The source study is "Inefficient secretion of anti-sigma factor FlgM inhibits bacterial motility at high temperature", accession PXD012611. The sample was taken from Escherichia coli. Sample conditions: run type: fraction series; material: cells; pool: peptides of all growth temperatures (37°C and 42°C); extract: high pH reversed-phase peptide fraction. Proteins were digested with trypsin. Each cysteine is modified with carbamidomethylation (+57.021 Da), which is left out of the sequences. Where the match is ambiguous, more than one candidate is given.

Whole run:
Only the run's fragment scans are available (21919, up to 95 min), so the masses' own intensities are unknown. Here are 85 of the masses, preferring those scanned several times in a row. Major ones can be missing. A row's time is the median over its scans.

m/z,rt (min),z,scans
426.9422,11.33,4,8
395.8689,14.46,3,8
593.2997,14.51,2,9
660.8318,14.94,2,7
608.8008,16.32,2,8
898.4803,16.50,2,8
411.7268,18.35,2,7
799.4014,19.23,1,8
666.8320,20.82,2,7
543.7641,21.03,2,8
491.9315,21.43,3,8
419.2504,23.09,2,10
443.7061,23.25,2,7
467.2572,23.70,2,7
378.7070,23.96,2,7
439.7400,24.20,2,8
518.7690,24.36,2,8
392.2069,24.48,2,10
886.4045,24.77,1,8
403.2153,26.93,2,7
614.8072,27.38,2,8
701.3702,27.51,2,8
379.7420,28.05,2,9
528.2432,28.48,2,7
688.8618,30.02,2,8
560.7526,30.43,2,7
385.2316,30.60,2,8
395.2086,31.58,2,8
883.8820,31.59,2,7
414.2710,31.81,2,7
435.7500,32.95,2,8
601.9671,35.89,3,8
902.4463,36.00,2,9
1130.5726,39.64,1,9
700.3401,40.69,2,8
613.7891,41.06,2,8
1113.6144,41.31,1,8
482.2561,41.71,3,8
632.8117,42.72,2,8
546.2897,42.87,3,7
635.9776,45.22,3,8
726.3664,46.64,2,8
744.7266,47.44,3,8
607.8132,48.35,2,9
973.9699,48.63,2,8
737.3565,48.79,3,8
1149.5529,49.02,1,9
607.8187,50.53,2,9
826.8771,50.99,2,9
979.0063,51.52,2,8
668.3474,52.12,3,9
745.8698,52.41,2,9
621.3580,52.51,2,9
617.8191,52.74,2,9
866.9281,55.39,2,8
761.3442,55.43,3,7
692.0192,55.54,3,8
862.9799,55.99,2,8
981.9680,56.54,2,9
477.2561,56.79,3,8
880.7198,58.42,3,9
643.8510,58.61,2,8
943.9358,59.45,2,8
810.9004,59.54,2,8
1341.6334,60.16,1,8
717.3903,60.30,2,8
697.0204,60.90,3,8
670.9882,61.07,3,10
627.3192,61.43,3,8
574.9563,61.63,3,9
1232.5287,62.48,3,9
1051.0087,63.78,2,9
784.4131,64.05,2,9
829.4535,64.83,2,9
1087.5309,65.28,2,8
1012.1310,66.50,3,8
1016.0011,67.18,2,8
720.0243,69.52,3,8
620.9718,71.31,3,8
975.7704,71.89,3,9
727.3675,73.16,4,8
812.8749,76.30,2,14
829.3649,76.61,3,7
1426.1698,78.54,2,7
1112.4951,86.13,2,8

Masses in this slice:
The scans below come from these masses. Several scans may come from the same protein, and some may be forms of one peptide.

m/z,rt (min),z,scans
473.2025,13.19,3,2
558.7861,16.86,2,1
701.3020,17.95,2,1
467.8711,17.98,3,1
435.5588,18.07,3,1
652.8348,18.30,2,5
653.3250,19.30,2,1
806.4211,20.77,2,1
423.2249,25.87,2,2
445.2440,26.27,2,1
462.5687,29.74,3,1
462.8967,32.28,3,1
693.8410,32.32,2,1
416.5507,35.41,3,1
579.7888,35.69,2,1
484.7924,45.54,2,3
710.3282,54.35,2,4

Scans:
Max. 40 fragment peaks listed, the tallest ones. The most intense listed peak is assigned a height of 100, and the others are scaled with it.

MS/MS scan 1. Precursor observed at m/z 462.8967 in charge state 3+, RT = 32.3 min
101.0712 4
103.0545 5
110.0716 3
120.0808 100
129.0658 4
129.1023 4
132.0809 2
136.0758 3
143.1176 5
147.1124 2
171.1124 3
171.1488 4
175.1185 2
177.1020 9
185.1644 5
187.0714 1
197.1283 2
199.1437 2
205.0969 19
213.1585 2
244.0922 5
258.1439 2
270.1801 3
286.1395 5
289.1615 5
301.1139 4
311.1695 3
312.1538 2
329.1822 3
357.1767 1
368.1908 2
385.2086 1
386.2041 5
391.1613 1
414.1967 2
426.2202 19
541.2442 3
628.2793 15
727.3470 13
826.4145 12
ID: FGADGIVVSN[+0.9840]HGGR, 99%
From: L-lactate dehydrogenase (lldD, P33232)
Peak annotations:
- 175.12: y1
- 289.16: y3
- 426.22: y4
- 541.24: y5
- 628.28: y6
- 727.35: y7
- 826.41: y8
- 205.10: b2
- 391.16: b4
- 177.10: a2
- 101.07: GA-CO internal
- 129.07: GA internal
- 143.12: GI-CO internal
- 171.11: GI internal
- 171.15: VV-CO internal
- 185.16: IV-CO internal
- 187.07: AD internal
- 199.14: VV internal
- 213.16: IV internal
- 244.09: GAD internal
- 270.18: GIV internal
- 286.14: DGI internal
- 301.11: GADG internal
- 357.18: ADGI internal
- 385.21: DGIV internal
- 110.07: imm H
- 120.08: imm F

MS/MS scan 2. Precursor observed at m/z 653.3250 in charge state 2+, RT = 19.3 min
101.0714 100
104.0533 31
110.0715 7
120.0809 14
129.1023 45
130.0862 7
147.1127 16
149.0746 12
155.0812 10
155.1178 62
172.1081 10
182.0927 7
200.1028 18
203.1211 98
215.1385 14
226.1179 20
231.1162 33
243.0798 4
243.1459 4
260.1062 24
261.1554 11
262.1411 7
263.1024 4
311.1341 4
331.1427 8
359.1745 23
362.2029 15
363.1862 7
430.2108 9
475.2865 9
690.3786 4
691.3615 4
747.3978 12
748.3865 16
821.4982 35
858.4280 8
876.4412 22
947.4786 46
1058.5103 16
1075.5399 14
ID: VMQAQ[+0.9840]GSQLTNK, 60% or VMQAQGSQ[+0.9840]LTNK, 30% or VMQAQGSQLTN[+0.9840]K, 5%
The fragments leave the site open.
From: Serine hydroxymethyltransferase (glyA, Q8XA55)
Peak annotations (top candidate):
- 147.11: y1
- 261.16: y2
- 362.20: y3
- 475.29: y4
- 690.38: y6
- 747.40: y7
- 876.44: y8
- 947.48: y9
- 1075.54: y10
- 231.12: b2
- 359.17: b3
- 430.21: b4
- 129.10: y1-H2O
- 130.09: y1-NH3
- 243.15: y2-H2O
- 858.43: y8-H2O
- 1058.51: y10-NH3
- 203.12: a2
- 172.11: QA-CO internal
- 200.10: QA internal
- 215.14: LT internal
- 260.11: MQ internal
- 331.14: MQA internal
- 101.07: imm Q
- 104.05: imm M

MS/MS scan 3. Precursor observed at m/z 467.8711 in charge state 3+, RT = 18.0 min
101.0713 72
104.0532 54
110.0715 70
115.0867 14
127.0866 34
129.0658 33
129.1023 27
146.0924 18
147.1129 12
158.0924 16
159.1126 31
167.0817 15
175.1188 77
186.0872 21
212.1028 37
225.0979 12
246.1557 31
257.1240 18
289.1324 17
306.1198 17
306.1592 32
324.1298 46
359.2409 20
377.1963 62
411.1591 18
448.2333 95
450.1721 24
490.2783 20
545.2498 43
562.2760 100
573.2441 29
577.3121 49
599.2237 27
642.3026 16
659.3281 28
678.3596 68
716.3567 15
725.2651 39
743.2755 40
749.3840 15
ID: DAHSGMSGPNAAMR, 99%
From: L-lactate dehydrogenase (lldD, P33232)
Peak annotations:
- 175.12: y1
- 306.16: y2
- 377.20: y3
- 448.23: y4
- 562.28: y5
- 659.33: y6
- 716.36: y7
- 324.13: b3
- 411.16: b4
- 599.22: b6
- 743.28: b8
- 158.09: y1-NH3
- 289.13: y2-NH3
- 545.25: y5-NH3
- 642.30: y6-NH3
- 306.12: b3-H2O
- 450.17: b5-H2O
- 725.27: b8-H2O
- 186.09: NA internal
- 212.10: PN internal
- 225.10: HS internal
- 104.05: imm M
- 110.07: imm H
Probable second peptide in the scan: AGQTSMIAR (2+), giving b2 129.07, y2 246.16, b3 257.12, y3 359.24, y4 490.28, y5 577.31, y6 678.36

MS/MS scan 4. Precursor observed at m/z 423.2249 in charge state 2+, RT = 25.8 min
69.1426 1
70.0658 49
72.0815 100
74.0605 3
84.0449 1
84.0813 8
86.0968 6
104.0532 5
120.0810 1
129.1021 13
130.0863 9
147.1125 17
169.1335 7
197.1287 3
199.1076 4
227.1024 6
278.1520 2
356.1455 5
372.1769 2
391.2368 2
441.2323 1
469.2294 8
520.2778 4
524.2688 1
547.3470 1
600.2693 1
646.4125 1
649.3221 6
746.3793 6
ID: VPEELMK, 99%
From: Protein YcgL (ycgL, P0AB45)
Peak annotations:
- 147.11: y1
- 278.15: y2
- 391.24: y3
- 520.28: y4
- 649.32: y5
- 746.38: y6
- 197.13: b2
- 129.10: y1-H2O
- 130.09: y1-NH3
- 169.13: a2
- 199.11: PE-CO internal
- 227.10: PE internal
- 356.15: PEE internal
- 372.18: EEL internal
- 469.23: PEEL internal
- 600.27: PEELM internal
- 70.07: imm P
- 72.08: imm V
- 84.04: imm E-H2O
- 84.08: imm K-NH3
- 86.10: imm L/I
- 104.05: imm M

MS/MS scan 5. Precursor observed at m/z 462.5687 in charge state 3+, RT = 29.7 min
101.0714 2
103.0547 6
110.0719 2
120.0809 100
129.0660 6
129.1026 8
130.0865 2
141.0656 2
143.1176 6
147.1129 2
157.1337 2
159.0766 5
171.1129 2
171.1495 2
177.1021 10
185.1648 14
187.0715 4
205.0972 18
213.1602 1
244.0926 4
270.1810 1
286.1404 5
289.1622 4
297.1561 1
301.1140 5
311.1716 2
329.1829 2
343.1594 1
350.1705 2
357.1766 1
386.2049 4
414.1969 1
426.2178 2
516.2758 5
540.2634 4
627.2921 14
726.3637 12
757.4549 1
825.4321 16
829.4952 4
Compared with scan 1, this peptide measures about 0.98 Da lighter. Shared peaks include scan 1's b2, y3 and y4. Moved by the same mass: scan 1's y5 to 540.26, y6 to 627.29, y7 to 726.36, y8 to 825.43.
ID: FGADGIVVSNHGGR, 99%
From: L-lactate dehydrogenase (lldD, P33232)
Peak annotations:
- 289.16: y3
- 426.22: y4
- 540.26: y5
- 627.29: y6
- 726.36: y7
- 825.43: y8
- 205.10: b2
- 177.10: a2
- 101.07: GA-CO internal
- 129.07: GA internal
- 143.12: GI-CO internal
- 159.08: AD-CO internal
- 171.11: GI internal
- 185.16: IV-CO internal
- 187.07: AD internal
- 213.16: IV internal
- 244.09: GAD internal
- 270.18: GIV internal
- 286.14: DGI internal
- 301.11: GADG internal
- 357.18: ADGI internal
- 110.07: imm H
- 120.08: imm F

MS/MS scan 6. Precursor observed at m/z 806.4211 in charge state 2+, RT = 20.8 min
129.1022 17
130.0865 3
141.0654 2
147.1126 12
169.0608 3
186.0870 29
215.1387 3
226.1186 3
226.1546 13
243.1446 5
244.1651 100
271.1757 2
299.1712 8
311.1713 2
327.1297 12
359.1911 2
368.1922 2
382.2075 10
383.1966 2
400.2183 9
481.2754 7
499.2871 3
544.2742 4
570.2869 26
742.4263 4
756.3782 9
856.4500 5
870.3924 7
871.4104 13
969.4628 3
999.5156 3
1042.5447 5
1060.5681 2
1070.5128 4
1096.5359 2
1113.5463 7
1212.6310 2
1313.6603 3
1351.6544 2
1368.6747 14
ID: ANITVNKN[+0.9840]SVPNDPK, 99%
From: Serine hydroxymethyltransferase (glyA, Q8XA55)
Peak annotations:
- 147.11: y1
- 244.17: y2
- 359.19: y3
- 570.29: y5
- 871.41: y8
- 999.52: y9
- 1113.55: y10
- 1212.63: y11
- 1313.66: y12
- 186.09: b2
- 299.17: b3
- 400.22: b4
- 499.29: b5
- 856.45: b8
- 1042.54: b10
- 1368.67: b13
- 129.10: y1-H2O
- 130.09: y1-NH3
- 226.15: y2-H2O
- 1096.54: y10-NH3
- 169.06: b2-NH3
- 382.21: b4-H2O
- 383.20: b4-NH3
- 481.28: b5-H2O
- 1351.65: b13-NH3
- 271.18: a3
- 215.14: IT internal
- 243.14: NK internal
- 311.17: VPN internal
- 327.13: PND internal

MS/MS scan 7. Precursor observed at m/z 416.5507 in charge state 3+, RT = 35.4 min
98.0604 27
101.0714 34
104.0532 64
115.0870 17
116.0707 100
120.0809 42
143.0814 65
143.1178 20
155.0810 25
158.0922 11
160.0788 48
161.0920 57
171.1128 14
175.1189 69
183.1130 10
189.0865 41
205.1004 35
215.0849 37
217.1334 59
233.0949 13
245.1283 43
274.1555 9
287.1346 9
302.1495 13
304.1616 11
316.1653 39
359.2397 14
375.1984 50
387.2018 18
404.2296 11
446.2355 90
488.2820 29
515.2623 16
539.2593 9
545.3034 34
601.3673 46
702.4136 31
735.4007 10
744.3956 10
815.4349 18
ID: STPFAAQVAAER, 99%
From: Small ribosomal subunit protein uS11 (rpsK, P0A7S1)
Peak annotations:
- 175.12: y1
- 304.16: y2
- 375.20: y3
- 446.24: y4
- 545.30: y5
- 744.40: y7
- 815.43: y8
- 189.09: b2
- 158.09: y1-NH3
- 287.13: y2-NH3
- 161.09: a2
- 316.17: PFA internal
- 387.20: PFAA internal
- 515.26: PFAAQ internal
- 101.07: imm Q
- 120.08: imm F

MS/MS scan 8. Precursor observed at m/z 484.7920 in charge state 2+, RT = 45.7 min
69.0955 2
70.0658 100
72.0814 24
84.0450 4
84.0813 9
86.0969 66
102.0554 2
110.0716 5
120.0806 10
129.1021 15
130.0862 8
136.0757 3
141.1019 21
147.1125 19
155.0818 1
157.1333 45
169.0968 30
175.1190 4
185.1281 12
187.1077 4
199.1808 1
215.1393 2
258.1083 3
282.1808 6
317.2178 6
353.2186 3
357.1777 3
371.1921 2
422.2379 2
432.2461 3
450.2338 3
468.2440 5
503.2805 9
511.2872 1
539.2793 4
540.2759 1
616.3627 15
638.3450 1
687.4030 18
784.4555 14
ID: ALPAIADAVK, 99%
From: L-lactate dehydrogenase (lldD, P33232)
Peak annotations:
- 147.11: y1
- 317.22: y3
- 432.25: y4
- 503.28: y5
- 616.36: y6
- 687.40: y7
- 784.46: y8
- 185.13: b2
- 282.18: b3
- 353.22: b4
- 129.10: y1-H2O
- 130.09: y1-NH3
- 157.13: a2
- 141.10: PA-CO internal
- 169.10: PA internal
- 258.11: ADA internal
- 357.18: ADAV internal
- 371.19: AIAD internal
- 468.24: PAIAD internal
- 539.28: PAIADA internal
- 70.07: imm P
- 72.08: imm V
- 84.08: imm K-NH3
- 86.10: imm L/I

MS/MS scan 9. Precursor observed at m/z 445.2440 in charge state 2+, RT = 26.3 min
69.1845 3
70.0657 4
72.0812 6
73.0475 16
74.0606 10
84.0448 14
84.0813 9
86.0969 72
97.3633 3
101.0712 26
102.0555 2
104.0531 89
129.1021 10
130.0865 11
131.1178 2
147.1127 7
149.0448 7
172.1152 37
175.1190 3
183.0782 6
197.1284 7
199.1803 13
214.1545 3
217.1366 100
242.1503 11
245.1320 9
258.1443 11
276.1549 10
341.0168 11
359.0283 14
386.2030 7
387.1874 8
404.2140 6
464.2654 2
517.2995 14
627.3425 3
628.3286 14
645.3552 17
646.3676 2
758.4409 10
ID: MLQLQEK, 99%
From: Cytidylate kinase (cmk, P0A6I2)
Peak annotations:
- 147.11: y1
- 276.15: y2
- 404.21: y3
- 517.30: y4
- 645.36: y5
- 758.44: y6
- 245.13: b2
- 129.10: y1-H2O
- 130.09: y1-NH3
- 258.14: y2-H2O
- 386.20: y3-H2O
- 387.19: y3-NH3
- 627.34: y5-H2O
- 628.33: y5-NH3
- 217.14: a2
- 214.15: LQ-CO internal
- 242.15: LQ internal
- 84.04: imm E-H2O
- 84.08: imm K-NH3
- 86.10: imm L/I
- 101.07: imm Q
- 102.06: imm E
- 104.05: imm M

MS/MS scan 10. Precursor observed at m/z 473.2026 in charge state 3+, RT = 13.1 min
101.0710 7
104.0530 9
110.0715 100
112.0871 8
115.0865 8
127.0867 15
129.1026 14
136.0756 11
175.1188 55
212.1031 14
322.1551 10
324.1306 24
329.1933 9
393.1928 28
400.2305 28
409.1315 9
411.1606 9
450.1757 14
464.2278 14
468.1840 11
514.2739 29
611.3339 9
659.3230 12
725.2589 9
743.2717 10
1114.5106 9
Relative to scan 3, this peptide measures about 15.99 Da heavier. The peaks in common include scan 3's b3, b4, b8 and y1. Shifted by that mass: scan 3's y2 to 322.16, y3 to 393.19, y4 to 464.23.
ID: DAHSGMSGPNAAM[+15.9949]R, 99%
From: L-lactate dehydrogenase (lldD, P33232)
Peak annotations:
- 175.12: y1
- 322.16: y2
- 393.19: y3
- 464.23: y4
- 324.13: b3
- 411.16: b4
- 468.18: b5
- 743.27: b8
- 329.19: y3-CH4SO
- 400.23: y4-CH4SO
- 514.27: y5-CH4SO
- 450.18: b5-H2O
- 725.26: b8-H2O
- 212.10: PN internal
- 104.05: imm M
- 110.07: imm H
- 112.09: imm R-NH3

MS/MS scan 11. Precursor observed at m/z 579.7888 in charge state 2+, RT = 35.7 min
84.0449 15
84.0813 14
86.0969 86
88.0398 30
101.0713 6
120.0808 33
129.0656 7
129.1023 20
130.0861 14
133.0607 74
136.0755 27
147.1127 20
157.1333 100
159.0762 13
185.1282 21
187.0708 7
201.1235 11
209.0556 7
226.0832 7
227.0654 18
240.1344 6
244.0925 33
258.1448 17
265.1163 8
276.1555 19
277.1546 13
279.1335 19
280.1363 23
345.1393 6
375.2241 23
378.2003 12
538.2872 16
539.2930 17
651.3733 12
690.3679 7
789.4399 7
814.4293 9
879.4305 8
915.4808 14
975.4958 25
ID: DQTYLYVEK, 99%
From: Protein YcgL (ycgL, P0AB45)
Peak annotations:
- 147.11: y1
- 276.16: y2
- 375.22: y3
- 538.29: y4
- 651.37: y5
- 814.43: y6
- 915.48: y7
- 244.09: b2
- 345.14: b3
- 129.10: y1-H2O
- 130.09: y1-NH3
- 258.14: y2-H2O
- 226.08: b2-H2O
- 227.07: b2-NH3
- 88.04: a1
- 265.12: TY internal
- 277.15: YL internal
- 378.20: TYL internal
- 84.04: imm E-H2O
- 84.08: imm K-NH3
- 86.10: imm L/I
- 101.07: imm Q
- 136.08: imm Y

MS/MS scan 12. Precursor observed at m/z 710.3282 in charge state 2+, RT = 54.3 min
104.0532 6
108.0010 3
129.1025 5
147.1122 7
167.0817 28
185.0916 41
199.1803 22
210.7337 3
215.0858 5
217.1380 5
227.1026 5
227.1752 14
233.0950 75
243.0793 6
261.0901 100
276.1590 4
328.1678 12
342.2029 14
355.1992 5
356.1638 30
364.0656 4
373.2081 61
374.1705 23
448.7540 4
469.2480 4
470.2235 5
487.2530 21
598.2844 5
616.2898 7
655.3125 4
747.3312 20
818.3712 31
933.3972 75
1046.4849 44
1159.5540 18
ID: EMLLDAMENPEK, 99%
From: Formate acetyltransferase 1 (pflB, P09373)
Peak annotations:
- 147.11: y1
- 276.16: y2
- 373.21: y3
- 616.29: y5
- 747.33: y6
- 818.37: y7
- 1046.48: y9
- 1159.55: y10
- 261.09: b2
- 374.17: b3
- 487.25: b4
- 933.40: b8
- 129.10: y1-H2O
- 355.20: y3-H2O
- 470.22: y4-NH3
- 598.28: y5-H2O
- 243.08: b2-H2O
- 356.16: b3-H2O
- 469.25: b4-H2O
- 655.31: b6-H2O
- 233.10: a2
- 199.18: LL-CO internal
- 227.10: PE internal
- 227.18: LL internal
- 342.20: LLD internal
- 104.05: imm M

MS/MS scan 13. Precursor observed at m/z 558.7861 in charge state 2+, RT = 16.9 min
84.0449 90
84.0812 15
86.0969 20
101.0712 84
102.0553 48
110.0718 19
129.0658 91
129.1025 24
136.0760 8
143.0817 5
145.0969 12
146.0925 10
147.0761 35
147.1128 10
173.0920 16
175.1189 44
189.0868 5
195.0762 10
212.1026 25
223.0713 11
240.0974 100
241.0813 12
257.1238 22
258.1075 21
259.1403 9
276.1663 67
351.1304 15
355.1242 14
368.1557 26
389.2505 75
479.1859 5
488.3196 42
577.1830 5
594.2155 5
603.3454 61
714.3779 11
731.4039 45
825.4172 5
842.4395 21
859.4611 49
ID: EQQQDVITR, 99%
From: Formate acetyltransferase 1 (pflB, P09373)
Peak annotations:
- 175.12: y1
- 276.17: y2
- 389.25: y3
- 488.32: y4
- 603.35: y5
- 731.40: y6
- 859.46: y7
- 258.11: b2
- 259.14: y2-NH3
- 714.38: y6-NH3
- 842.44: y7-NH3
- 240.10: b2-H2O
- 241.08: b2-NH3
- 368.16: b3-H2O
- 102.06: a1
- 257.12: QQ internal
- 84.04: imm E-H2O
- 86.10: imm L/I
- 101.07: imm Q

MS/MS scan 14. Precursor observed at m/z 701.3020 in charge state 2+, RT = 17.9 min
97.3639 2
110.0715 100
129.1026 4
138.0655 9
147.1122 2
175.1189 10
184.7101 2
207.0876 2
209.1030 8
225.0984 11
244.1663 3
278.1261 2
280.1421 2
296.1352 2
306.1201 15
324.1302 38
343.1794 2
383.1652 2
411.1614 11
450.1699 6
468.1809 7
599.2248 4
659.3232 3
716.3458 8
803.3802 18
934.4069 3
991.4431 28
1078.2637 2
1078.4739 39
The same neutral mass as scan 3, at another charge and at about the same time. The peaks in common include that scan's b3, b4, b6, y1, y6 and y7.
ID: DAHSGMSGPNAAMR, 99%
From: L-lactate dehydrogenase (lldD, P33232)
Peak annotations:
- 175.12: y1
- 659.32: y6
- 716.35: y7
- 803.38: y8
- 934.41: y9
- 991.44: y10
- 1078.47: y11
- 324.13: b3
- 411.16: b4
- 468.18: b5
- 599.22: b6
- 306.12: b3-H2O
- 450.17: b5-H2O
- 296.14: a3
- 383.17: a4
- 207.09: HS-H2O internal
- 209.10: AH internal
- 225.10: HS internal
- 110.07: imm H

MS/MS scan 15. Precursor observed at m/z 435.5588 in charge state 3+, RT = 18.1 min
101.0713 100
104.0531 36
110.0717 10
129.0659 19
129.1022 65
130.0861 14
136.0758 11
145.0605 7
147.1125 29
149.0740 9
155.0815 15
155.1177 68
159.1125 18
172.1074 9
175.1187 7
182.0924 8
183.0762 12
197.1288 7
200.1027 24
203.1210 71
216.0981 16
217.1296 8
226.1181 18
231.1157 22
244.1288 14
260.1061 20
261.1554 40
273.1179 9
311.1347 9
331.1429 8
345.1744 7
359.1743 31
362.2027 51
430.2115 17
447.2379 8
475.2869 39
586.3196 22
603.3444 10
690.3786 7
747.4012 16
ID: VMQAQGSQLTNK, 99%
From: Serine hydroxymethyltransferase (glyA, Q8XA55)
Peak annotations:
- 147.11: y1
- 261.16: y2
- 362.20: y3
- 475.29: y4
- 603.34: y5
- 690.38: y6
- 747.40: y7
- 231.12: b2
- 359.17: b3
- 430.21: b4
- 129.10: y1-H2O
- 130.09: y1-NH3
- 244.13: y2-NH3
- 345.17: y3-NH3
- 586.32: y5-NH3
- 203.12: a2
- 145.06: GS internal
- 172.11: QA-CO internal
- 200.10: QA internal
- 216.10: SQ internal
- 260.11: MQ internal
- 273.12: QGS internal
- 331.14: MQA internal
- 101.07: imm Q
- 104.05: imm M

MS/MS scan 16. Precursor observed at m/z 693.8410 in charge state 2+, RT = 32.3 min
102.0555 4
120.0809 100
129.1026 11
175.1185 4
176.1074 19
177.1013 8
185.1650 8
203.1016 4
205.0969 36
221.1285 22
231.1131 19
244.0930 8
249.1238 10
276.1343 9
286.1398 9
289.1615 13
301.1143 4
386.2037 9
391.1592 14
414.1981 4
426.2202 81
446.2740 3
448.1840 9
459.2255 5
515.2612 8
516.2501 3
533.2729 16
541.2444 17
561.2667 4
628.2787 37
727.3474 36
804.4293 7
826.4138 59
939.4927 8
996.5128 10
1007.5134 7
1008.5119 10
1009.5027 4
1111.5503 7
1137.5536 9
Same neutral mass as scan 1, in a different charge state and at about the same time. Recurring here: scan 1's b4, y1, y3, y4, y5, y6, y7 and y8.
ID: FGADGIVVSN[+0.9840]HGGR, 99%
From: L-lactate dehydrogenase (lldD, P33232)
Peak annotations:
- 175.12: y1
- 289.16: y3
- 426.22: y4
- 541.24: y5
- 628.28: y6
- 727.35: y7
- 826.41: y8
- 939.49: y9
- 996.51: y10
- 1111.55: y11
- 205.10: b2
- 276.13: b3
- 391.16: b4
- 448.18: b5
- 561.27: b6
- 177.10: a2
- 533.27: a6
- 244.09: GAD internal
- 286.14: DGI internal
- 301.11: GADG internal
- 120.08: imm F

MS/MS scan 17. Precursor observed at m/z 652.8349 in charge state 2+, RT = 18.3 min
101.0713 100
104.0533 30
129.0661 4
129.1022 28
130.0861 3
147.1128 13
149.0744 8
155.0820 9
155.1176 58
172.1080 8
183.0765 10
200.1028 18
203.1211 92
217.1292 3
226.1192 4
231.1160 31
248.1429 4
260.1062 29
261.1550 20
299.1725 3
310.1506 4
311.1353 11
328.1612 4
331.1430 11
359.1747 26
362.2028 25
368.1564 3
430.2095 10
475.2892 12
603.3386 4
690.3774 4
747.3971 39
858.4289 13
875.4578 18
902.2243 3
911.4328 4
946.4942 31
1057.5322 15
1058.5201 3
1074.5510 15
The same neutral mass as scan 15, at another charge and at about the same time. The peaks in common include that scan's b3, b4, y1, y2, y3, y4, y6 and y7.
ID: VMQAQGSQLTNK, 99%
From: Serine hydroxymethyltransferase (glyA, Q8XA55)
Peak annotations:
- 147.11: y1
- 261.16: y2
- 362.20: y3
- 475.29: y4
- 690.38: y6
- 747.40: y7
- 875.46: y8
- 946.49: y9
- 1074.55: y10
- 231.12: b2
- 359.17: b3
- 430.21: b4
- 129.10: y1-H2O
- 130.09: y1-NH3
- 858.43: y8-NH3
- 1057.53: y10-NH3
- 203.12: a2
- 172.11: QA-CO internal
- 200.10: QA internal
- 260.11: MQ internal
- 328.16: QAQ internal
- 331.14: MQA internal
- 101.07: imm Q
- 104.05: imm M

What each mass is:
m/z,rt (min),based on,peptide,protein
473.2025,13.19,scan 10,DAHSGMSGPNAAM[+15.9949]R,lldD
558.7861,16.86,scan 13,EQQQDVITR,pflB
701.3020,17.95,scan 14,DAHSGMSGPNAAMR,lldD
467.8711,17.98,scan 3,DAHSGMSGPNAAMR,lldD
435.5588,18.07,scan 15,VMQAQGSQLTNK,glyA
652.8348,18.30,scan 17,VMQAQGSQLTNK,glyA
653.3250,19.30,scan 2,VMQAQ[+0.9840]GSQLTNK (site uncertain),glyA
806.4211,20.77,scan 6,ANITVNKN[+0.9840]SVPNDPK,glyA
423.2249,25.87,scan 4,VPEELMK,ycgL
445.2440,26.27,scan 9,MLQLQEK,cmk
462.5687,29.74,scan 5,FGADGIVVSNHGGR,lldD
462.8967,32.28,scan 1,FGADGIVVSN[+0.9840]HGGR,lldD
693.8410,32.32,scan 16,FGADGIVVSN[+0.9840]HGGR,lldD
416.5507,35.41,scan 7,STPFAAQVAAER,rpsK
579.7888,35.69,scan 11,DQTYLYVEK,ycgL
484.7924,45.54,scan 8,ALPAIADAVK,lldD
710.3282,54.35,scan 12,EMLLDAMENPEK,pflB

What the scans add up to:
- Scans 1, 3, 5, 8, 10, 14 and 16: 3 peptides of L-lactate dehydrogenase (lldD, P33232). These scans cover residues 167-180, 265-278 and 289-298 of its 396 residues.
- Scans 2, 6, 15 and 17: 2 peptides of Serine hydroxymethyltransferase (glyA, Q8XA55). These scans cover residues 43-54 and 340-354 of its 417 residues.
- Scans 4 and 11: 2 peptides of Protein YcgL (ycgL, P0AB45). These scans cover residues 23-31 and 38-44 of its 108 residues.
- Scans 12 and 13: 2 peptides of Formate acetyltransferase 1 (pflB, P09373). These scans cover residues 714-725 and 746-754 of its 760 residues.